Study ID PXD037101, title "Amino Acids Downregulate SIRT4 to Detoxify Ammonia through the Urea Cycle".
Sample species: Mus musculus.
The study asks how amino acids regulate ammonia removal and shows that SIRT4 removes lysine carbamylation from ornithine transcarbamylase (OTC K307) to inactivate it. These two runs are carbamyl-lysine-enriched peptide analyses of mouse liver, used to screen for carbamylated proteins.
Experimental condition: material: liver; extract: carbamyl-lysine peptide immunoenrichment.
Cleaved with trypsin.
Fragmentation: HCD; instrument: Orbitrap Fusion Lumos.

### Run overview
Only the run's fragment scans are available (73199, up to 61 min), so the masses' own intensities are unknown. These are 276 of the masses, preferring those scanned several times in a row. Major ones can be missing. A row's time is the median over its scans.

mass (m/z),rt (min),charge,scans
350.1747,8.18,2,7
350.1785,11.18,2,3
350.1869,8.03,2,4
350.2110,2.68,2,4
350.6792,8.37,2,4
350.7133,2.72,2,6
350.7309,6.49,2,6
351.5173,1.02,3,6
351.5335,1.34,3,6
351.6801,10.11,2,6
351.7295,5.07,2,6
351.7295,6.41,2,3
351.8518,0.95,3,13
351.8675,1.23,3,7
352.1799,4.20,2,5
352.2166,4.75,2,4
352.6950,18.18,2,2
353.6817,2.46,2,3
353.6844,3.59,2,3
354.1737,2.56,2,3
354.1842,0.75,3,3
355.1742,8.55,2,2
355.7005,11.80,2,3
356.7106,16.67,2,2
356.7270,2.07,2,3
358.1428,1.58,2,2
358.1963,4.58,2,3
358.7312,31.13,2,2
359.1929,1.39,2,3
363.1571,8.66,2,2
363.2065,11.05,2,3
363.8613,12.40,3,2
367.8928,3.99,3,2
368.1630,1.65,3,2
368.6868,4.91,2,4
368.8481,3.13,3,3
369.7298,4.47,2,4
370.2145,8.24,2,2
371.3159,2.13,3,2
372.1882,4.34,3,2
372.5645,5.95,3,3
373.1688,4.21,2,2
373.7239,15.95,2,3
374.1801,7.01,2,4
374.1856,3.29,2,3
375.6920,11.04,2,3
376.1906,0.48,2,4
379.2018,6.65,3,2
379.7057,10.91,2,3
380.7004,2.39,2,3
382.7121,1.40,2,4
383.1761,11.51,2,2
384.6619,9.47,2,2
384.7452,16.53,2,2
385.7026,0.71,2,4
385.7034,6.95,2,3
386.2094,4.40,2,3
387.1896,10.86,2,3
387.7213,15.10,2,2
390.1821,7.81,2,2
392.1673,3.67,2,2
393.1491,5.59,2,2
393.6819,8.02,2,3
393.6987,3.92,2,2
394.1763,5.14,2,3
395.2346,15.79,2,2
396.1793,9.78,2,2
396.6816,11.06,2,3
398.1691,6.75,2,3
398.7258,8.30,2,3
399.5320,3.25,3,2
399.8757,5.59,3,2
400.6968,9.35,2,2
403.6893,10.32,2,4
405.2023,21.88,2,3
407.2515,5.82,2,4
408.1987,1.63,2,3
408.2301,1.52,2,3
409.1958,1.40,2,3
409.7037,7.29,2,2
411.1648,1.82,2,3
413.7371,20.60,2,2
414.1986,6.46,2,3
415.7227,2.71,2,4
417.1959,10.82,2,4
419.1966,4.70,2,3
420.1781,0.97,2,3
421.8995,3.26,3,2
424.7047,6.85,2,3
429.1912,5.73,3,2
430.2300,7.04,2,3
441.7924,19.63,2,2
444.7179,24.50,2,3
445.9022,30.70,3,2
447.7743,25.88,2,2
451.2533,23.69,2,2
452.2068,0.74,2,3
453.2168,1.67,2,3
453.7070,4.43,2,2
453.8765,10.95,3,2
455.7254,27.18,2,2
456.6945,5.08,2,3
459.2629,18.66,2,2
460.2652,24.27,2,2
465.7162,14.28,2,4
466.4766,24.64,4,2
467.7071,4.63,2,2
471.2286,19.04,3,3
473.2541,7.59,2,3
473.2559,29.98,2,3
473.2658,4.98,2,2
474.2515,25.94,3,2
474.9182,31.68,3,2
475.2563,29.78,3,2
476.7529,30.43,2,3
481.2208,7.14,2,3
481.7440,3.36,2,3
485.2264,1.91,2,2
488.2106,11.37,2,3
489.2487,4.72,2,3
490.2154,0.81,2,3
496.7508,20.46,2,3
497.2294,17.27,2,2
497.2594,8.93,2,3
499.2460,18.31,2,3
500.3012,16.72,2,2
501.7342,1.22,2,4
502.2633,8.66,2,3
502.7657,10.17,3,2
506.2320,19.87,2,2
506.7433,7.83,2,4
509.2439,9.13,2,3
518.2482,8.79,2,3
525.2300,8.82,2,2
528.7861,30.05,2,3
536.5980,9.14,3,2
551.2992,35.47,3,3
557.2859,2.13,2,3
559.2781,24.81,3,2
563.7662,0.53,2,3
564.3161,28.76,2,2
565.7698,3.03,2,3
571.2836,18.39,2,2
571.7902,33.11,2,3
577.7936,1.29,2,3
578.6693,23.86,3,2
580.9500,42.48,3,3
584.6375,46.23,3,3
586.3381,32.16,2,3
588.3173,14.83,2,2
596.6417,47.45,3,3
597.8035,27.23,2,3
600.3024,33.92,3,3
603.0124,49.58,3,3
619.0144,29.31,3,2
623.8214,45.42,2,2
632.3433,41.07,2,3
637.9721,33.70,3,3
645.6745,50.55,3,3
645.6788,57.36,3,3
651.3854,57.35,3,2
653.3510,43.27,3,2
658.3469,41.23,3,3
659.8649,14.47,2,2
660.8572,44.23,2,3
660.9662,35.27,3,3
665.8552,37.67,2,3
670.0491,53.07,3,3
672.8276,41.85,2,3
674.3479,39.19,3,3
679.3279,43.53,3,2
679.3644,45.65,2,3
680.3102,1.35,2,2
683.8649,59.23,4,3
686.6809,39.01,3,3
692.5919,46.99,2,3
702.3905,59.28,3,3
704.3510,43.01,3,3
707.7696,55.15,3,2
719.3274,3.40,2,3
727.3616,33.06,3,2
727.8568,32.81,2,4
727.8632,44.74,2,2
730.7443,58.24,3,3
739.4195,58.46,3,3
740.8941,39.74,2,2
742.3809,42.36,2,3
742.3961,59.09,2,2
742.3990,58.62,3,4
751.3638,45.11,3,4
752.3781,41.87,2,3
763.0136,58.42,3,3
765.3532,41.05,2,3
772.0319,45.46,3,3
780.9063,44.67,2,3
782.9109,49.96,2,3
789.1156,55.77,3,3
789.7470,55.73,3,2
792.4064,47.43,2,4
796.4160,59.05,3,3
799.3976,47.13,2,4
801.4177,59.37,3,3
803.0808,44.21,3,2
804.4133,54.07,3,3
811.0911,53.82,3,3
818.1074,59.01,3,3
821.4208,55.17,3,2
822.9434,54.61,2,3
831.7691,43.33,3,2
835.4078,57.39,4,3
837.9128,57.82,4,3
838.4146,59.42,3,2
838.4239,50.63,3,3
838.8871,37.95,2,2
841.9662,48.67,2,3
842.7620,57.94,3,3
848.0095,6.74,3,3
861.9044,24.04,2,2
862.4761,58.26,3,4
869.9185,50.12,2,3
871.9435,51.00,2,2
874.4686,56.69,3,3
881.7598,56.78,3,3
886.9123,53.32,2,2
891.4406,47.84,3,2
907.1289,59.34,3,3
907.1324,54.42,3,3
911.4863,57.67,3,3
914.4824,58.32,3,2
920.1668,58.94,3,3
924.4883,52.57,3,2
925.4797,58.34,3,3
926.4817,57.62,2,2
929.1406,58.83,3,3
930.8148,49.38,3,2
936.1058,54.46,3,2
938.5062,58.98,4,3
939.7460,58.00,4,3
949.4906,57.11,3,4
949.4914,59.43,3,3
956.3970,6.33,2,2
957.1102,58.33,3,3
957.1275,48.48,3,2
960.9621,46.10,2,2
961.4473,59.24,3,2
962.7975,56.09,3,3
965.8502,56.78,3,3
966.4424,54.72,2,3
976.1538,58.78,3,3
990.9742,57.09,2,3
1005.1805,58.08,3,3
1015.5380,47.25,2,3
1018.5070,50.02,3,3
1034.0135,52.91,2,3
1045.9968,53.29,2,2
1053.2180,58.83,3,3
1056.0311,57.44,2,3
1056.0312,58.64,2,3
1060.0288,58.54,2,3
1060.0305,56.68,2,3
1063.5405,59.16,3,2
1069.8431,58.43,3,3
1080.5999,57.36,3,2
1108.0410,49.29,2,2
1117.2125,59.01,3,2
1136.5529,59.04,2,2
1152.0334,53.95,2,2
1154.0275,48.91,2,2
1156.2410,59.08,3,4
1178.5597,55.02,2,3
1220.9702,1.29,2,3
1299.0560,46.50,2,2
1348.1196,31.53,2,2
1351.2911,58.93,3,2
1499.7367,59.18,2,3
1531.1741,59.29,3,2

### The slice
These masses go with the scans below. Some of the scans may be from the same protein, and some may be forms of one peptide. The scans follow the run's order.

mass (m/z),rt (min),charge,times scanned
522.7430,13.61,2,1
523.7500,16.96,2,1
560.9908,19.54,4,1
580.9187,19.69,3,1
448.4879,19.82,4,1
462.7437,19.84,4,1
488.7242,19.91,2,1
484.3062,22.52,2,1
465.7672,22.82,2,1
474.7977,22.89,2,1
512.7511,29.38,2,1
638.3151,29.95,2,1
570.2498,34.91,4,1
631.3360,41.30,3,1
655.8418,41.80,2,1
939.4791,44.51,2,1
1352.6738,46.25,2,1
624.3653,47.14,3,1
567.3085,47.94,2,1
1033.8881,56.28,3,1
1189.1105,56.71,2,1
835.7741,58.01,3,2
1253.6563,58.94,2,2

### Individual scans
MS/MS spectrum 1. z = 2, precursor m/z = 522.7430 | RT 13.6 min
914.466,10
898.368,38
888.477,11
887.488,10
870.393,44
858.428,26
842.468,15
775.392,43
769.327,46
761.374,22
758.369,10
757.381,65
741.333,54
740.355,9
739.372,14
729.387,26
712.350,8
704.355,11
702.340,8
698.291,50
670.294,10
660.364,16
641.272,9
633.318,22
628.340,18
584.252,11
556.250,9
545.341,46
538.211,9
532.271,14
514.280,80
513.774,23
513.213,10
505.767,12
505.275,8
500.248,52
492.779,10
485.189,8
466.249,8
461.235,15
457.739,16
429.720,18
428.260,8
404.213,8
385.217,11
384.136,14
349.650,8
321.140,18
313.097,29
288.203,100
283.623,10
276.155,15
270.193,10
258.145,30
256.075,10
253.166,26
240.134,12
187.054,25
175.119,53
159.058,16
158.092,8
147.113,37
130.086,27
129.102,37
Suggested sequence: unassigned

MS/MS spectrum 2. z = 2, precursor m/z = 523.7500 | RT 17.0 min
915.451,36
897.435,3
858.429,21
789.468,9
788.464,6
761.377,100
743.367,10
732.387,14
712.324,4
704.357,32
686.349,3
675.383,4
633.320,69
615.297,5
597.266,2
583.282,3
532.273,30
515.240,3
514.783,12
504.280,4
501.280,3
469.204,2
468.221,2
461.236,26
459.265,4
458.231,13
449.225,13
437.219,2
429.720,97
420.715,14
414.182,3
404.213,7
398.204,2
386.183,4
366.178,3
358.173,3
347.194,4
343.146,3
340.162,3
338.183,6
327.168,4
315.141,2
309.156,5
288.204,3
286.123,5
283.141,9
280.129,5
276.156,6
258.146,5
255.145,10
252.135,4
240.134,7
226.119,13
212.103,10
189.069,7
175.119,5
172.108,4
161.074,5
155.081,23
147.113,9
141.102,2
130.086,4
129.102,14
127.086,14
Suggested sequence: MGPGATAGGAEK
Conf.: very high, 99%
Other possibilities: none in contention
Protein: Ras-related protein Rab-1A (Rab1a, P62821)
Fragment matches:
y9 761.377
y10(2+) 429.720
y7 633.320
y11 915.451
y8 704.357
y6 532.273
y5 461.236
GP internal 155.081
y10 858.429
y1-H2O 129.102
y10-H2O(2+) 420.715
GP-CO internal 127.086
y11-H2O(2+) 449.225
PGA internal 226.119
y11(2+) 458.231
y9-H2O 743.367
GPG internal 212.103
GPGA internal 283.141
y1 147.113
y4 404.213
b2 189.069
y2 276.156
y2-H2O 258.146
a2 161.074
b3 286.123
y3 347.194
a5 386.183
y1-NH3 130.086
PGAT internal 327.168
y11-H2O 897.435
p-NH3(2+) 515.240
y8-H2O 686.349
b5 414.182
b4 343.146
PGATA internal 398.204

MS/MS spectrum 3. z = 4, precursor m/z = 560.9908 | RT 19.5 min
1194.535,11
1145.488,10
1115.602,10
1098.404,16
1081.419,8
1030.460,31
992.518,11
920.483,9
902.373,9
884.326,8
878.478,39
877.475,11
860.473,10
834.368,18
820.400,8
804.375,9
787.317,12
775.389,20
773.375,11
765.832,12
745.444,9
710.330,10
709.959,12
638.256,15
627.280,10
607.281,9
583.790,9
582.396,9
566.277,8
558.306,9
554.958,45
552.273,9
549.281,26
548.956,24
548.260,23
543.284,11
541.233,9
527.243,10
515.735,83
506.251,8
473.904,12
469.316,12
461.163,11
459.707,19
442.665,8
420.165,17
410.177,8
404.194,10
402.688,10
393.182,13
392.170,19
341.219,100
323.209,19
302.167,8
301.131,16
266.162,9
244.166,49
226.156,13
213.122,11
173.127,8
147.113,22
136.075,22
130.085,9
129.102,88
Suggested sequence: IC[Carbamidomethyl]YHHGDNVDPEERDC[Carbamidomethyl]PK
Conf.: very high, 99%
Other possibilities: none in contention
Protein: Peroxisomal sarcosine oxidase (Pipox, Q9D826)
Fragment matches:
y1-H2O 129.102
y8(2+) 515.735
y2 244.166
y8 1030.460
y1 147.113
imm Y 136.075
y14(2+) 834.368
y2-H2O 226.156
y17(3+) 709.959
y13(2+) 765.832
C[Carbamidomethyl]YH internal 461.163
y9 1145.488
y6(2+) 402.688
y3 404.194
y1-NH3 130.085
y6 804.375

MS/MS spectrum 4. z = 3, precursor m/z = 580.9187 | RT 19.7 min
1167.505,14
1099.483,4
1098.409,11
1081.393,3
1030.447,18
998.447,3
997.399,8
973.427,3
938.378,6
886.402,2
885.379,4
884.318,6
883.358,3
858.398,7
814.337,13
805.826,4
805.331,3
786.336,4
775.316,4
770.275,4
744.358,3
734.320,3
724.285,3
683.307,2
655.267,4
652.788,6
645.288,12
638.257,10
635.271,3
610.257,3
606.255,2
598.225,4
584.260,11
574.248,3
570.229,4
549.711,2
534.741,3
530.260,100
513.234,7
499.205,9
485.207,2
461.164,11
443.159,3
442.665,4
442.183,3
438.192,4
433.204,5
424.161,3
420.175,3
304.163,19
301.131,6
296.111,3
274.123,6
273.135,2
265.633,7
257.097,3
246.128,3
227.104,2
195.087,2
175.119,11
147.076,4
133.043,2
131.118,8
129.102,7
Relative to scan 3, this peptide measures about 500.20 Da lighter. Moved by the same mass, divided by the ion's charge: scan 3's y8 to 530.260 (y4 here), y8(2+) to 265.633 (y4(2+) here), y9 to 645.288 (y5 here), y14(2+) to 584.260 (y10(2+) here).
Suggested sequence: IC[Carbamidomethyl]YHHGDNVDPEER
Conf.: very high, 99%
Other possibilities: none in contention
Protein: Peroxisomal sarcosine oxidase (Pipox, Q9D826)
Fragment matches:
y4 530.260
y2 304.163
y9 1030.447
y10 1167.505
y13(2+) 814.337
y5 645.288
y1 175.119
y10(2+) 584.260
C[Carbamidomethyl]YH internal 461.164
b8(2+) 499.205
b8 997.399
y7 858.398
y4(2+) 265.633
y4-NH3 513.234
YH internal 301.131
b2 274.123
y11(2+) 652.788
y3 433.204
b13-NH3(2+) 775.316
YHH internal 438.192
C[Carbamidomethyl]YHH internal 598.225
y13-NH3(2+) 805.826
y12(2+) 734.320
HGDN internal 424.161
y8 973.427
a2 246.128
b4 574.248
y6 744.358
b7(2+) 442.183
y13-H2O(2+) 805.331
b7 883.358
b10(2+) 606.255
HG internal 195.087
PE internal 227.104
YH-CO internal 273.135
imm C(cam) 133.043

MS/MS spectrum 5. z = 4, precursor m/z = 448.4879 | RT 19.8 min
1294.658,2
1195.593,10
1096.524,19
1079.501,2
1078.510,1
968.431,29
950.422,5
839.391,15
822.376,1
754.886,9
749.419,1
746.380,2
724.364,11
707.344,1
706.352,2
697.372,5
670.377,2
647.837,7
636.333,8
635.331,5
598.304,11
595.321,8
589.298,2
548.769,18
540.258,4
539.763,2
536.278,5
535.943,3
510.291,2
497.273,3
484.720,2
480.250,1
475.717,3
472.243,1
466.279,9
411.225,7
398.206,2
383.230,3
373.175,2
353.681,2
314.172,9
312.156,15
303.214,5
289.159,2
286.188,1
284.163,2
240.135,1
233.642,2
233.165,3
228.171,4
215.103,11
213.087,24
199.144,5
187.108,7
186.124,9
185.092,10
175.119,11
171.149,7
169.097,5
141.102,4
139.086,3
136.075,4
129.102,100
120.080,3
Suggested sequence: GKPDVVVKEDEEYKR
Conf.: very high, 98%
Other possibilities: none in contention
Protein: Acetyl-CoA acetyltransferase, mitochondrial (Acat1, Q8QZT1)
Fragment matches:
y7 968.431
PD internal 213.087
y8 1096.524
y8(2+) 548.769
y6 839.391
PDV internal 312.156
y9(2+) 598.304
y1 175.119
y5 724.364
DV internal 215.103
y9 1195.593
PD-CO internal 185.092
y12(2+) 754.886
y3 466.279
DVV internal 314.172
b2 186.124
y4 595.321
PDVV internal 411.225
y10(2+) 647.837
VV-CO internal 171.149
DV-CO internal 187.108
VV internal 199.144
b2-NH3 169.097
y2 303.214
y11(2+) 697.372
y7-H2O 950.422
y13(3+) iso1 536.278
y8-NH3(2+) 540.258
VK internal 228.171
imm Y 136.075
y13(3+) 535.943
b5 497.273
y7-H2O(2+) 475.717
y3(2+) 233.642
y5-H2O(2+) 353.681
y10 1294.658
y4-H2O(2+) 289.159
y5-H2O 706.352
y8-NH3 1079.501
y12-NH3(2+) 746.380
PDVVV internal 510.291
y9-H2O(2+) 589.298
b4 398.206
y8-H2O(2+) 539.763
y7(2+) 484.720
KED internal 373.175
b5-H2O(2+) 240.135
y2-NH3 286.188
b5-NH3 480.250
VKED internal 472.243
y8-H2O 1078.510
y5-NH3 707.344

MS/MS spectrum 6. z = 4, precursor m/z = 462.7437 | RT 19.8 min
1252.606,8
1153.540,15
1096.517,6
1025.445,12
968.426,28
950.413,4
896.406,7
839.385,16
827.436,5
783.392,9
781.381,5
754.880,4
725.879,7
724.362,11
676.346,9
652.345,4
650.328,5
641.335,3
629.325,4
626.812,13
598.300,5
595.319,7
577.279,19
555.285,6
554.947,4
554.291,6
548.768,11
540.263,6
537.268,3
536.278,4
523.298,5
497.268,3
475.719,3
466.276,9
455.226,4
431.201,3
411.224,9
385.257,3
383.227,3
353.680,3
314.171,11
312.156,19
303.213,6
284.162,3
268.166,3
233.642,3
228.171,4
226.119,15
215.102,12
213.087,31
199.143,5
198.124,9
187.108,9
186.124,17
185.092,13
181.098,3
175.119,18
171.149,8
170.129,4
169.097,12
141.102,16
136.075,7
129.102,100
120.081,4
Compared with scan 5, this peptide measures about 57.02 Da heavier. The peaks in common include scan 5's y1, y2, y3, y3(2+), y4, y5, y6 and y7. Shifted by that mass, divided by the ion's charge: scan 5's y8 to 1153.540, y8(2+) to 577.279, y9 to 1252.606, y9(2+) to 626.812, y10(2+) to 676.346.
Suggested sequence: GKPDVVVK[Carbamidomethyl]EDEEYKR
Conf.: moderate, 65%
Other possibilities: none in contention
Protein: Acetyl-CoA acetyltransferase, mitochondrial (Acat1, Q8QZT1), if the peptide is right
Fragment matches:
y7 968.426
y8(2+) 577.279
PDV internal 312.156
y1 175.119
b2 186.124
y6 839.385
y8 1153.540
y9(2+) 626.812
b2-NH3 169.097
DVV internal 314.171
y5 724.362
y12(2+) 783.392
y3 466.276
PDVV internal 411.224
y10(2+) 676.346
y9 1252.606
imm Y 136.075
y11(2+) 725.879
y4 595.319
y13(3+) iso1 555.285
y2 303.213
b10-NH3(2+) 554.291
y7-H2O 950.413
y13(3+) 554.947
y7-H2O(2+) 475.719
b5 497.268
y5-H2O(2+) 353.680
y3(2+) 233.642

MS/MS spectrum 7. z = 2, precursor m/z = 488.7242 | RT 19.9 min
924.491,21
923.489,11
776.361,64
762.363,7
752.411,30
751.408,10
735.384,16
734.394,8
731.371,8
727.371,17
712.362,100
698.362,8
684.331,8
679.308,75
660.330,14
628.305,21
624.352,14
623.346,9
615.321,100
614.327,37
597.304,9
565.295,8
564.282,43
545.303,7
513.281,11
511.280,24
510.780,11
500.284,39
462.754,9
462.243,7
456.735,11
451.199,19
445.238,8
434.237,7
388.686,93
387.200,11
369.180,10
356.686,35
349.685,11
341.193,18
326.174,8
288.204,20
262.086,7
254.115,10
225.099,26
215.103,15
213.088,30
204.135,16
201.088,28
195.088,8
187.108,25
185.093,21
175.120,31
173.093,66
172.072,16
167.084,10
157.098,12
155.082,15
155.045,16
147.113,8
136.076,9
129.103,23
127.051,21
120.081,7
Suggested sequence: AEPDIM[Oxidation]ER
Conf.: very high, 99%
Other possibilities: none in contention
Protein: Peroxisomal sarcosine oxidase (Pipox, Q9D826)
Fragment matches:
y6-CH4SO 712.362
y6(2+) 388.686
y5 679.308
a2 173.093
y6 776.361
y4 564.282
y4-CH4SO 500.284
y6-CH4SO(2+) 356.686
y1 175.120
b2 201.088
y3 451.199
y3-CH4SO 387.200
PDI internal 326.174

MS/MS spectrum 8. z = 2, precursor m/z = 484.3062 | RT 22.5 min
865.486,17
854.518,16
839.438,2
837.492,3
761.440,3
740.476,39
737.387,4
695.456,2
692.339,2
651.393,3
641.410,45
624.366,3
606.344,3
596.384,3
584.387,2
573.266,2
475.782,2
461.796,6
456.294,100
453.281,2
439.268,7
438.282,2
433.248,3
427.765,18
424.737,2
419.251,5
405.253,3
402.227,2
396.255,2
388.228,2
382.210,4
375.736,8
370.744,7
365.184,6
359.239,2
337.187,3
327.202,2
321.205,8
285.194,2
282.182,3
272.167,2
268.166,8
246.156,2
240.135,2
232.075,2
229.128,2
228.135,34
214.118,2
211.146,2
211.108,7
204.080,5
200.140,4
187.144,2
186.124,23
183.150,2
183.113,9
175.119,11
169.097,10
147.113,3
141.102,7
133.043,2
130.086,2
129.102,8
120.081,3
Suggested sequence: LNVK[Carbamidomethyl]PLAR
Conf.: high, 90%
Other possibilities: none in contention
Protein: Acetyl-CoA acetyltransferase, mitochondrial (Acat1, Q8QZT1)
Fragment matches:
y4 456.294
y5 641.410
y6 740.476
b2 228.135
NV-CO internal 186.124
y7(2+) 427.765
y7 854.518
y1 175.119
y5(2+) 321.205
y6(2+) 370.744
y4-NH3 439.268
b2-NH3 211.108
y7-NH3(2+) 419.251
a2 200.140
PLA internal 282.182
y7-NH3 837.492
y2 246.156
y2-NH3 229.128
y3 359.239
b3 327.202
NV internal 214.118
PL-CO internal 183.150
VK[Carbamidomethyl] internal 285.194
PL internal 211.146
y4-H2O 438.282

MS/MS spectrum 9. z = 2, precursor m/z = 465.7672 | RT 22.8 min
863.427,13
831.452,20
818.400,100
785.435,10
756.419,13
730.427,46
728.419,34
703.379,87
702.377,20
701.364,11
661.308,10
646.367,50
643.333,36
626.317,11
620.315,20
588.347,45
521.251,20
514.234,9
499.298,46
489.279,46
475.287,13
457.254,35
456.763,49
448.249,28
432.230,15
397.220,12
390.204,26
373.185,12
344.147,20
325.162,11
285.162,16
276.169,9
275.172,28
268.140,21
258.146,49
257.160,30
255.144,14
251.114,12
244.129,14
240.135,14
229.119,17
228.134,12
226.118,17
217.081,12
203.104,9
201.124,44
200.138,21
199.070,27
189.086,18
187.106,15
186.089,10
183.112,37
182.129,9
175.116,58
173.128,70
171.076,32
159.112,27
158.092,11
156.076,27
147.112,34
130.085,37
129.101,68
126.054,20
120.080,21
Suggested sequence: QRFPNIR
Conf.: high, 95%
Other possibilities: none in contention
Protein: Peroxisomal sarcosine oxidase (Pipox, Q9D826)
Fragment matches:
y1 175.116
y5 646.367
p-H2O(2+) 456.763
y4 499.298
b5 643.333
p-NH3(2+) 457.254
a6 728.419
b2-NH3 268.140
imm F 120.080
b2 285.162
b3 432.230
b6 756.419
y1-NH3 158.092
y6-NH3 785.435
Looks chimeric with: IDDVVNTR (2+), giving b2 229.119, b3 344.147, y4 489.279, y5 588.347, y7 818.400

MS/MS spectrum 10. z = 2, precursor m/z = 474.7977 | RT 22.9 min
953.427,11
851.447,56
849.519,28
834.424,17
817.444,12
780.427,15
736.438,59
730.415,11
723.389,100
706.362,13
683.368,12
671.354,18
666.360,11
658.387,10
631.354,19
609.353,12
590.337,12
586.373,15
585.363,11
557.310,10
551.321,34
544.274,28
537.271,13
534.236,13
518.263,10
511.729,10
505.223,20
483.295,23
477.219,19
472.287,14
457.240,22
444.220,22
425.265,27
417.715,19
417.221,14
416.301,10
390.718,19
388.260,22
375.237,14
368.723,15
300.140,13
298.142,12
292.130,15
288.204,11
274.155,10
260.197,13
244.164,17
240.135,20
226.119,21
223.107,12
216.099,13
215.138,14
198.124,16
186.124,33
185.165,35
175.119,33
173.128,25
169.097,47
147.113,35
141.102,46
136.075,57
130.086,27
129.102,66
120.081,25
Suggested sequence: VLK[Carbamidomethyl]YAGLK
Conf.: high, 90%
Other possibilities: none in contention
Protein: Acetyl-CoA acetyltransferase, mitochondrial (Acat1, Q8QZT1)
Fragment matches:
y1-H2O 129.102
y6 736.438
imm Y 136.075
y1 147.113
a2 185.165
y5 551.321
y7 849.519
y1-NH3 130.086
y7(2+) 425.265
y4 388.260
y6(2+) 368.723
YAG internal 292.130
y2 260.197

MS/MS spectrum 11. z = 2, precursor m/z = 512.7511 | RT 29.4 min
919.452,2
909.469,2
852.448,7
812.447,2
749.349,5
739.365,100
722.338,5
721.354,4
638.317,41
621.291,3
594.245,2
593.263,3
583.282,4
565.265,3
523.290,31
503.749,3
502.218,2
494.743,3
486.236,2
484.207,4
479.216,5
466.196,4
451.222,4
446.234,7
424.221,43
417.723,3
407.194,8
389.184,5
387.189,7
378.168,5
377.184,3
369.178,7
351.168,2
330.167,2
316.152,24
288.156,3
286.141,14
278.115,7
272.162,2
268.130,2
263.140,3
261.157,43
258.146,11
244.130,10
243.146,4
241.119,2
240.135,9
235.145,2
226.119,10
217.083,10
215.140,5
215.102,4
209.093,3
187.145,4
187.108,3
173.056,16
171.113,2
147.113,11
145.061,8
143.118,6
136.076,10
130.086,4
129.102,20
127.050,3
Suggested sequence: DGLTDVYNK
Conf.: very high, 99%
Other possibilities: none in contention
Protein: Acetyl-CoA acetyltransferase, mitochondrial (Acat1, Q8QZT1)
Fragment matches:
y6 739.365
y3 424.221
y2 261.157
y5 638.317
y4 523.290
TDV internal 316.152
y1-H2O 129.102
b2 173.056
b3 286.141
y1 147.113
a3 258.146
TD internal 217.083
imm Y 136.076
y2-NH3 244.130
a2 145.061
y3-NH3 407.194
b4-H2O 369.178
YN internal 278.115
b4 387.189
y7 852.448
y8-H2O(2+) 446.234
GL-CO internal 143.118
TDVY internal 479.216
DVY internal 378.168
y6-NH3 722.338
LT internal 215.140
y1-NH3 130.086
b5-H2O 484.207
y6-H2O 721.354
LT-CO internal 187.145
y2-H2O 243.146
DV internal 215.102
p-H2O(2+) 503.749
DV-CO internal 187.108
y7-H2O(2+) 417.723
VY internal 263.140
y5-NH3 621.291
VYN internal 377.184
VY-CO internal 235.145
GL internal 171.113
LTD internal 330.167
b5 502.218
y8 909.469
b3-H2O 268.130
GLT internal 272.162

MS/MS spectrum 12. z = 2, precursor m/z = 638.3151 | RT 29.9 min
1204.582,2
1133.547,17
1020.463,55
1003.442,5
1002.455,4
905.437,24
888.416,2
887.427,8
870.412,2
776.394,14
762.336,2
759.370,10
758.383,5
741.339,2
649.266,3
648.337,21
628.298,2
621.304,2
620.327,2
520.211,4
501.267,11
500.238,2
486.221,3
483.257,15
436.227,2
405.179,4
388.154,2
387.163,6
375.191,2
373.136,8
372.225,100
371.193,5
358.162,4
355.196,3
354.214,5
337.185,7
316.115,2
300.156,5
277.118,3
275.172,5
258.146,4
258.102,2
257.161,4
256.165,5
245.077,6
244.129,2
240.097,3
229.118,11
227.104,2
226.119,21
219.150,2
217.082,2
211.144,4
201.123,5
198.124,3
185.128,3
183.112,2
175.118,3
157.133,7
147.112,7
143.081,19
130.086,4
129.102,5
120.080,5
Suggested sequence: AALDEQFEPQK
Conf.: very high, 99%
Other possibilities: none in contention
Protein: 15-hydroxyprostaglandin dehydrogenase [NAD(+)] (Hpgd, Q8VCC1)
Fragment matches:
y3 372.225
y8 1020.463
y7 905.437
PQ internal 226.119
y5 648.337
b2 143.081
y9 1133.547
y4-H2O 483.257
y6 776.394
LD internal 229.118
y4 501.267
y6-NH3 759.370
DEQ internal 373.136
y7-H2O 887.427
AL-CO internal 157.133
y1 147.112
DE internal 245.077
y8-NH3 1003.442
b3 256.165
b4 371.193
y2 275.172
imm F 120.080
y3-H2O 354.214
LD-CO internal 201.123
ALD internal 300.156
y1-H2O 129.102
y6-H2O 758.383
y2-NH3 258.146
y8-H2O 1002.455
LDE internal 358.162
y2-H2O 257.161
y1-NH3 130.086
EQF internal 405.179
FE internal 277.118
AL internal 185.128
y3-NH3 355.196
PQ-CO internal 198.124
LDEQ internal 486.221
b5 500.238
EP internal 227.104
DE-CO internal 217.082
y10 1204.582
y7-NH3 888.416
b6 628.298

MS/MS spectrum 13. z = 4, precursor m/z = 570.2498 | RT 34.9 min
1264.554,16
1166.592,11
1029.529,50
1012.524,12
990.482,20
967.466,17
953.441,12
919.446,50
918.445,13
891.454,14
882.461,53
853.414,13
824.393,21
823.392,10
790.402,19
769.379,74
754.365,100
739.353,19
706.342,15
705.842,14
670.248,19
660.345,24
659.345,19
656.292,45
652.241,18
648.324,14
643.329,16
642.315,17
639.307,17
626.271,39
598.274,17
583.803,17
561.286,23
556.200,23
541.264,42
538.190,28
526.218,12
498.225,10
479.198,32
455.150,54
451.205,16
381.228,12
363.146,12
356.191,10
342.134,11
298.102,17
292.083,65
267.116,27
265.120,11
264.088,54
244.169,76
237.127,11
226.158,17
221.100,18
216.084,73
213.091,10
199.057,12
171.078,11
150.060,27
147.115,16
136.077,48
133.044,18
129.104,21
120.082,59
Suggested sequence: C[Carbamidomethyl]MYTNTPDEHFILDC[Carbamidomethyl]HPK
Conf.: very high, 99%
Other possibilities: none in contention
Protein: Peroxisomal sarcosine oxidase (Pipox, Q9D826)
Fragment matches:
y12(2+) 754.365
y2 244.169
y6 769.379
b2 292.083
imm F 120.082
b3 455.150
a2 264.088
y7 882.461
y8 1029.529
imm Y 136.077
y5 656.292
y4 541.264
PDEHF internal 626.271
PDEH internal 479.198
b4-H2O 538.190
b4 556.200
y1-H2O 129.104
b5 670.248
PDEHFI internal 739.353
a1 133.044
y9(2+) 583.803
C[Carbamidomethyl]H internal 298.102
y2-H2O 226.158
y1 147.115
y11(2+) iso1 706.342
y11(2+) 705.842
y10(2+) 648.324
y3 381.228
LDC[Carbamidomethyl]H internal 526.218
y9 1166.592
PDE internal 342.134
YT internal 265.120
YT-CO internal 237.127
PD internal 213.091

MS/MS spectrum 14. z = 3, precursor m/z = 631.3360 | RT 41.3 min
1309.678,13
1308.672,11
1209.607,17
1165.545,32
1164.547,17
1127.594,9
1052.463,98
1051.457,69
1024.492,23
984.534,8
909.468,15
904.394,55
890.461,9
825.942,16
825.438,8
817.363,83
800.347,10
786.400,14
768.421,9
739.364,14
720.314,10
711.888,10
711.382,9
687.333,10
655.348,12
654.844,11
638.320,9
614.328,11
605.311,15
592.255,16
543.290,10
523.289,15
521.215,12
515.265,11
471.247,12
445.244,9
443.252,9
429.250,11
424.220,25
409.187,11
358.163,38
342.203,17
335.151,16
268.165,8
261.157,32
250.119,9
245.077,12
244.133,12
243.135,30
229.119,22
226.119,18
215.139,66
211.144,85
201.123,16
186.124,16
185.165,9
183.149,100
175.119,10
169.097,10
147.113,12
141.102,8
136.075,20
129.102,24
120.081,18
Compared with scan 11, this peptide measures about 867.50 Da heavier. The peaks in common include that scan's y1, y2, y3, y4, y5, y6 and y8.
Suggested sequence: LEDLIVK[Carbamidomethyl]DGLTDVYNK
Conf.: high, 90%
Other possibilities: none in contention
Protein: Acetyl-CoA acetyltransferase, mitochondrial (Acat1, Q8QZT1)
Fragment matches:
a2 215.139
b3 358.163
y2 261.157
b2 243.135
y3 424.220
y1-H2O 129.102
y9 1024.492
imm Y 136.075
y10 1209.607
DLI internal 342.203
y14(2+) iso1 825.942
y8 909.468
y10(2+) 605.311
y4 523.289
y6 739.364
y11 iso1 1309.678
y11(2+) iso1 655.348
y1 147.113
b4 471.247
y2-NH3 244.133
y11(2+) 654.844
y11 1308.672
y12(2+) iso1 711.888
a4 443.252
y5 638.320
y12(2+) 711.382
y14(2+) 825.438

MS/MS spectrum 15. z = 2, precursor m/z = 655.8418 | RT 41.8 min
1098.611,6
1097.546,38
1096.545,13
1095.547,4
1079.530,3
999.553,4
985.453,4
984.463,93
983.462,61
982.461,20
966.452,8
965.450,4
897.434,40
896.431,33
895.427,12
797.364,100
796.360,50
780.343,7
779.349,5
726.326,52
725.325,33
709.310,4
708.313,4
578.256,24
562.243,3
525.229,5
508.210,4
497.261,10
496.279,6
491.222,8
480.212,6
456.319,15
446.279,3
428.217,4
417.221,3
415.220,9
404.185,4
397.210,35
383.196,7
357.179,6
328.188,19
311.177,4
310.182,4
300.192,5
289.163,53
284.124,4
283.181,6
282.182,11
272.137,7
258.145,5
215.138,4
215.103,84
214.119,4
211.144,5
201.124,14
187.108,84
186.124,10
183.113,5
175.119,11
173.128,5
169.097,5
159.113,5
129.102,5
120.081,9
Suggested sequence: unassigned
Several fragments fit a peptide of similar m/z: DVLSVAFSSDNR (2+), giving y1 175.119, b2 215.103, y2 289.163, b3 328.188, b4 415.220, y4 491.222, y5 578.256, y6 725.325, y7 796.360, y8 895.427, y9 982.461, y10 1095.547

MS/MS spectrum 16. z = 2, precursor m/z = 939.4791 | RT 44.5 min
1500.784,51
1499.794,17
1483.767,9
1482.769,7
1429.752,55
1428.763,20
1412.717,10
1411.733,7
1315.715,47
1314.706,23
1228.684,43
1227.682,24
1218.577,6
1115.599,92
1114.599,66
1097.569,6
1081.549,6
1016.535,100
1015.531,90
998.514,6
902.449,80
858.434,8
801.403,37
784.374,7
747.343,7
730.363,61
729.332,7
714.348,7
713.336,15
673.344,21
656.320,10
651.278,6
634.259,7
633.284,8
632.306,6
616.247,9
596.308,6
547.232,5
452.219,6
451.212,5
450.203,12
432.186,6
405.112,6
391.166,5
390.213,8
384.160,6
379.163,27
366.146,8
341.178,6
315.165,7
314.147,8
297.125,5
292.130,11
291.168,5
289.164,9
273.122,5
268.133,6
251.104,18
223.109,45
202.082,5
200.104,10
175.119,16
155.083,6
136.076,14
Suggested sequence: SYQANSLVITAGPWTNR
Conf.: very high, 99%
Other possibilities: none in contention
Protein: Peroxisomal sarcosine oxidase (Pipox, Q9D826)
Fragment matches:
y9 iso1 1016.535
y9 1015.531
y8 902.449
y10 1114.599
y6 730.363
a2 223.109
y7 801.403
b3 379.163
y11 1227.682
y12 1314.706
y5 673.344
y13 1428.763
b2 251.104
y14 1499.794
y1 175.119
y6-NH3 713.336
imm Y 136.076
b4 450.203
YQ internal 292.130
QA internal 200.104
y5-NH3 656.320
y14-NH3 iso1 1483.767
y2 289.164
QAN internal 314.147
y3 390.213
NSL internal 315.165
b6-NH3 634.259
y14-NH3 1482.769
y13-NH3 1411.733
b7-NH3 747.343
y7-NH3 784.374
y10-NH3 1097.569
y9-NH3 998.514
b6 651.278
b4-H2O 432.186
GP internal 155.083
NS internal 202.082
ANS internal 273.122

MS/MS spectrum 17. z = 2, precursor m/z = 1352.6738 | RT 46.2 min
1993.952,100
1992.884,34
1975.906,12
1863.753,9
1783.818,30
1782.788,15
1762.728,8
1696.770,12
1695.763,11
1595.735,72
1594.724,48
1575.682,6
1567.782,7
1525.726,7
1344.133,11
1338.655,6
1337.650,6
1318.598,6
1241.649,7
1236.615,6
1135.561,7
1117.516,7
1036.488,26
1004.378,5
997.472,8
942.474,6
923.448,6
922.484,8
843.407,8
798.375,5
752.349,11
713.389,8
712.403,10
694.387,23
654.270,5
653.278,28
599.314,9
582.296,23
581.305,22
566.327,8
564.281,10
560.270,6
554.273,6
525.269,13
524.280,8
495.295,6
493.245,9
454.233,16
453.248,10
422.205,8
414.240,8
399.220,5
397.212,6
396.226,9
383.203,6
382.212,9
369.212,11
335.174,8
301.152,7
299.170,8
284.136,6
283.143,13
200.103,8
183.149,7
Suggested sequence: QATLGAGLPISTPC[Carbamidomethyl]TTVNK[Acetyl]VC[Carbamidomethyl]ASGMK
Conf.: high, 90%
Other possibilities: none in contention
Protein: Acetyl-CoA acetyltransferase, mitochondrial (Acat1, Q8QZT1)
Fragment matches:
y14 iso1 1595.735
y14 1594.724
y6 653.278
y9 1036.488
b7-NH3 582.296
b8-H2O 694.387
b7-H2O 581.305
b5-NH3 454.233
y16 1782.788
b6-NH3 525.269
b3-H2O 283.143
y15 iso1 1696.770
y18-NH3 1975.906
y15 1695.763
y7 752.349
b5-H2O 453.248
b8 712.403
b7 599.314
b4-H2O 396.226
y5 493.245
y4 422.205
y3 335.174
b6-H2O 524.280
b2 200.103
b4 414.240
LGAG internal 299.170
y10 1135.561
b3 301.152
y12 iso1 1338.655
y12 1337.650
b4-NH3 397.212
y11 1236.615
PIST internal 399.220

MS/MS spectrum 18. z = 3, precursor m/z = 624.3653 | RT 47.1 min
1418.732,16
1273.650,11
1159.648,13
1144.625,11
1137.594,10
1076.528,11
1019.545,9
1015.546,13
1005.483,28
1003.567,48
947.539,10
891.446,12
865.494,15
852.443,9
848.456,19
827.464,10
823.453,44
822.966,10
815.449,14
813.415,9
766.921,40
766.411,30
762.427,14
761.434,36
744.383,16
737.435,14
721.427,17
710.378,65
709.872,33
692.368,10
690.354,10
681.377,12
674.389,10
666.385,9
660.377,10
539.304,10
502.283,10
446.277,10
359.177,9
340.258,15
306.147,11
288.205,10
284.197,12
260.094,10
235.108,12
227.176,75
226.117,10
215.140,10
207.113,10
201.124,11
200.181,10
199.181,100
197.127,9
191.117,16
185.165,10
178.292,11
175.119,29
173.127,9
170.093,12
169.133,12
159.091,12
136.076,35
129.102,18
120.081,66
Suggested sequence: LLLIGDSGVGK[Carbamidomethyl]SC[Carbamidomethyl]LLLR
Conf.: moderate, 75%
Other possibilities: none in contention
Protein: Ras-related protein Rab-1A (Rab1a, P62821) (or a close relative), if the peptide is right
Fragment matches:
a2 199.181
b2 227.176
y8 1003.567
y6 761.434
y13(2+) 709.872
y14(2+) 766.411
y1 175.119
y13 1418.732
b3 340.258
y10 1159.648
LIG internal 284.197
y12(2+) 681.377
y15(2+) 822.966
y2 288.205
y5 674.389
y8(2+) 502.283

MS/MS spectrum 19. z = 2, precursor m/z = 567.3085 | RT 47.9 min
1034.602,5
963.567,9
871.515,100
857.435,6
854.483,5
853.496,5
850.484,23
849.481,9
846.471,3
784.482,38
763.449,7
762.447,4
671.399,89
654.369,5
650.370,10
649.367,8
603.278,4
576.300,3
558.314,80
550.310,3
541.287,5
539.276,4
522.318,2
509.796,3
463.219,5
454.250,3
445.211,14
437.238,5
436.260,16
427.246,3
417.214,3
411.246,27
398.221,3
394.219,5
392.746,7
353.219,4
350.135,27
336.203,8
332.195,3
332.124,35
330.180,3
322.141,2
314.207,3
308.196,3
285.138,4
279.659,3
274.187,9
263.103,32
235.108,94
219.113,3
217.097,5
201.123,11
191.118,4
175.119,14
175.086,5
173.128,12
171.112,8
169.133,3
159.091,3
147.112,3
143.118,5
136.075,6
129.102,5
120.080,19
Suggested sequence: DFSLLFHVR
Conf.: very high, 99%
Other possibilities: none in contention
Protein: Collagen alpha-1(XVIII) chain (Col18a1, P39061)
Fragment matches:
y7 871.515
a2 235.108
y5 671.399
y4 558.314
y6 784.482
b3-H2O 332.124
b2 263.103
b3 350.135
y3 411.246
imm F 120.080
y7(2+) 436.260
b4-H2O 445.211
y1 175.119
SL-CO internal 173.128
SL internal 201.123
y2 274.187
y5(2+) 336.203
y6(2+) 392.746
y7-NH3 854.483
y5-NH3 654.369
b4 463.219
y4-NH3 541.287
y7-H2O 853.496
y3-NH3 394.219
y8(2+) 509.796
LFH internal 398.221
b5 576.300
SLL internal 314.207
y4(2+) 279.659
a3 322.141

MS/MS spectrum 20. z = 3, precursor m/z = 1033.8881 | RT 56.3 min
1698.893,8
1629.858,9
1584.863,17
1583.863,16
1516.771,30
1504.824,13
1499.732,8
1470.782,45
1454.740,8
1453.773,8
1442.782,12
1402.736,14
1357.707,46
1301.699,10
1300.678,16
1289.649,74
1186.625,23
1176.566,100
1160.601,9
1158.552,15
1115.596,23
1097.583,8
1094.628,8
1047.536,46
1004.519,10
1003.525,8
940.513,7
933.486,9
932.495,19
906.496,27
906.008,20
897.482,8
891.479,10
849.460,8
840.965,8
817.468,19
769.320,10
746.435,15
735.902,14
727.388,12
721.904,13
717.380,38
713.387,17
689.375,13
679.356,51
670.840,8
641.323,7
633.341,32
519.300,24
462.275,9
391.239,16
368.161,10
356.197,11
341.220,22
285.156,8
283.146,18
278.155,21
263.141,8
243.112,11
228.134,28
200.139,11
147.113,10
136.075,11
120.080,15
Suggested sequence: FYGVLHPSTIANGLINLIEDDALNGAIMK
Conf.: high, 90%
Other possibilities: none in contention
Protein: 15-hydroxyprostaglandin dehydrogenase [NAD(+)] (Hpgd, Q8VCC1)
Fragment matches:
y11 1176.566
y12 1289.649
b13(2+) 679.356
b13 1357.707
y10 1047.536
b14 1470.782
b6 717.380
y6 633.341
y14 1516.771
IN internal 228.134
y5 519.300
b11 1186.625
b10 1115.596
LIN internal 341.220
y2 278.155
b17(2+) 906.008
y9 932.495
y8 817.468
a2 283.146
b15 iso1 1584.863
y3 391.239
b15 1583.863
b12 1300.678
y11-H2O 1158.552
y7 746.435
imm F 120.080
y13 1402.736
b14(2+) 735.902
a14 1442.782
b14-NH3(2+) 727.388
IN-CO internal 200.139
IANG internal 356.197
ANG internal 243.112
imm Y 136.075
b3 368.161
y1 147.113
y17-H2O(2+) 891.479
y15 1629.858
y4 462.275
b13-NH3(2+) 670.840
NGL internal 285.156
b16(2+) 849.460
y14-NH3 1499.732
b10-H2O 1097.583
b17-NH3(2+) 897.482
b14-NH3 1453.773

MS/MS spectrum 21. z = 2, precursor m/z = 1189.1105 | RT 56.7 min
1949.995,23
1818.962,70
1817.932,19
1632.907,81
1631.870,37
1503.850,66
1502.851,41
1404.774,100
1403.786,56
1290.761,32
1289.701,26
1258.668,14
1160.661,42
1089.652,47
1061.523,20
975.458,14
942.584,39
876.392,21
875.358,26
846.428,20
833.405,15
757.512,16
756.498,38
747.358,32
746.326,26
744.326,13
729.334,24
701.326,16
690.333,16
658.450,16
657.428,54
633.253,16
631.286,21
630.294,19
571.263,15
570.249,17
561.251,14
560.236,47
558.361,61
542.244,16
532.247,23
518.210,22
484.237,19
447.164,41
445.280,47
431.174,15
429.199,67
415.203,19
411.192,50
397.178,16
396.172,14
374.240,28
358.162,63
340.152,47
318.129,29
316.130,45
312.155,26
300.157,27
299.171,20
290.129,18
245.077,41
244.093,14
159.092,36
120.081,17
Suggested sequence: EDIAMWEVNEAFSVVVLANIK
Conf.: very high, 99%
Other possibilities: none in contention
Protein: Acetyl-CoA acetyltransferase, mitochondrial (Acat1, Q8QZT1)
Fragment matches:
b4 429.199
y14 iso1 1503.850
b3 358.162
y5 558.361
y13 1403.786
y6 657.428
b4-H2O 411.192
b3-H2O 340.152
y4 445.280
b5 560.236
y10 1089.652
WE internal 316.130
y14 1502.851
b2 245.077
y9 942.584
y7 756.498
y15 1631.870
imm W 159.092
MW internal 318.129
y3 374.240
DIA internal 300.157
b7 875.358
b6 746.326
a5 532.247
AMWE internal 518.210
LAN internal 299.171
imm F 120.081
NE internal 244.093

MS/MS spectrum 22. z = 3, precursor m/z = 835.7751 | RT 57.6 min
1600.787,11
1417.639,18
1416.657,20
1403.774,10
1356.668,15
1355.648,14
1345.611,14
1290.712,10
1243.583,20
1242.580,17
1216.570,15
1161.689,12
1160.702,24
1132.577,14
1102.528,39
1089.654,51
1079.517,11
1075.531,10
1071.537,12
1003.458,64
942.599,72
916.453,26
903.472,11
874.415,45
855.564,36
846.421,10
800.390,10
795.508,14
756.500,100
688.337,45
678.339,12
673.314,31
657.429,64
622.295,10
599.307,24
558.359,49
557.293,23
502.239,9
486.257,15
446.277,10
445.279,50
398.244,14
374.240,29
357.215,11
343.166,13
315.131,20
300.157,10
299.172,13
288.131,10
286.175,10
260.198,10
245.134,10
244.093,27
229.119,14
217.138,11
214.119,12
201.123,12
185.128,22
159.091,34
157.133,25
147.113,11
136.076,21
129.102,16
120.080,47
Against scan 21, the neutral mass is about 128.10 Da heavier. Shared peaks include that scan's y3, y4, y5, y6, y7, y9, y10 and y13. Shifted by that mass: that scan's b3 to 486.257 (b4 here), b4 to 557.293 (b5 here), b5 to 688.337 (b6 here), b6 to 874.415 (b7 here), b7 to 1003.458 (b8 here).
Suggested sequence: KEDIAMWEVNEAFSVVVLANIK
Conf.: very high, 99%
Other possibilities: none in contention
Protein: Acetyl-CoA acetyltransferase, mitochondrial (Acat1, Q8QZT1)
Fragment matches:
y7 756.500
y9 942.599
y6 657.429
b8 1003.458
y10 1089.654
y4 445.279
y5 558.359
imm F 120.080
b6 688.337
b7 874.415
b9 1102.528
y8 855.564
imm W 159.091
b11(2+) 673.314
y3 374.240
NE internal 244.093
IA-CO internal 157.133
y11 1160.702
b5 557.293
IA internal 185.128
b12 1416.657
NEA internal 315.131
y1-H2O 129.102
b10 1216.570
b4 486.257
b11 1345.611
DI internal 229.119
LAN internal 299.172
DI-CO internal 201.123
VN internal 214.119
y1 147.113
y3-NH3 357.215
y13 1403.774
DIA internal 300.157
y2 260.198
SVV internal 286.175
a7 846.421
b8(2+) 502.239

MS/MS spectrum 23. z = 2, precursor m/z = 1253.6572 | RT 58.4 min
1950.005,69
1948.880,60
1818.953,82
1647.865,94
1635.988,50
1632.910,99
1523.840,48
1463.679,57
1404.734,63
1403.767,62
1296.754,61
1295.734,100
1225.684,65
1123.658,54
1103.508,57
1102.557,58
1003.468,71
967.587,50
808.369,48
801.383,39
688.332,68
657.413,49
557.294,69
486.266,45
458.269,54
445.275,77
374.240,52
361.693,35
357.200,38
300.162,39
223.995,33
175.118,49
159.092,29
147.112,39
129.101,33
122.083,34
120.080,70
Suggested sequence: KEDIAMWEVNEAFSVVVLANIK picked at isotope +1
Conf.: moderate, 80%
Other possibilities: KEDIAMWEVN[Deamidated]EAFSVVVLANIK (very low, 5%)
Either deamidation, or the instrument picked a heavier isotope.
Protein: Acetyl-CoA acetyltransferase, mitochondrial (Acat1, Q8QZT1)
Fragment matches (top candidate):
y4 445.275
b8 1003.468
imm F 120.080
b5 557.294
b6 688.332
y13 1403.767
y3 374.240
y1 147.112
y1-H2O 129.101
imm W 159.092

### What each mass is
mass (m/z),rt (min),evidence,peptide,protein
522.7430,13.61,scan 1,unassigned,-
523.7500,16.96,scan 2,MGPGATAGGAEK,Rab1a
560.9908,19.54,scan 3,IC[Carbamidomethyl]YHHGDNVDPEERDC[Carbamidomethyl]PK,Pipox
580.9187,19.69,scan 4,IC[Carbamidomethyl]YHHGDNVDPEER,Pipox
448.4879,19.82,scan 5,GKPDVVVKEDEEYKR,Acat1
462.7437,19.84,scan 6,GKPDVVVK[Carbamidomethyl]EDEEYKR (uncertain),"Acat1, if the peptide is right"
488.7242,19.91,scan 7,AEPDIM[Oxidation]ER,Pipox
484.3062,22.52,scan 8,LNVK[Carbamidomethyl]PLAR,Acat1
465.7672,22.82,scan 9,QRFPNIR,Pipox
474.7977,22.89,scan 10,VLK[Carbamidomethyl]YAGLK,Acat1
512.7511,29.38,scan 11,DGLTDVYNK,Acat1
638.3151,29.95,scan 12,AALDEQFEPQK,Hpgd
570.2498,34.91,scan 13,C[Carbamidomethyl]MYTNTPDEHFILDC[Carbamidomethyl]HPK,Pipox
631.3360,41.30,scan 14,LEDLIVK[Carbamidomethyl]DGLTDVYNK,Acat1
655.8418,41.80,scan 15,unassigned,-
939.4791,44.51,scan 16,SYQANSLVITAGPWTNR,Pipox
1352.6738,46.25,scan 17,QATLGAGLPISTPC[Carbamidomethyl]TTVNK[Acetyl]VC[Carbamidomethyl]ASGMK,Acat1
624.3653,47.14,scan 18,LLLIGDSGVGK[Carbamidomethyl]SC[Carbamidomethyl]LLLR (uncertain),"Rab1a (or a close relative), if the peptide is right"
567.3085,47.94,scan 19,DFSLLFHVR,Col18a1
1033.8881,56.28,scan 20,FYGVLHPSTIANGLINLIEDDALNGAIMK,Hpgd
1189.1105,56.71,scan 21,EDIAMWEVNEAFSVVVLANIK,Acat1
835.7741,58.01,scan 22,KEDIAMWEVNEAFSVVVLANIK,Acat1
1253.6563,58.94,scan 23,KEDIAMWEVNEAFSVVVLANIK picked at isotope +1 (uncertain),Acat1

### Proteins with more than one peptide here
- Scans 3, 4, 7, 9, 13 and 16: 6 peptides of Peroxisomal sarcosine oxidase (Pipox, Q9D826). These scans cover residues 127-133, 192-208, 270-287 and 311-336 of its 390 residues.
- Scans 5, 8, 10, 11, 14, 17, 21, 22 and 23: 8 peptides of Acetyl-CoA acetyltransferase, mitochondrial (Acat1, Q8QZT1). These scans cover residues 103-128, 172-187, 241-255, 301-308 and 333-362 of its 424 residues. Scan 6 may belong here too.
- Scans 12 and 20: 2 peptides of 15-hydroxyprostaglandin dehydrogenase [NAD(+)] (Hpgd, Q8VCC1). These scans cover residues 47-57 and 216-244 of its 269 residues.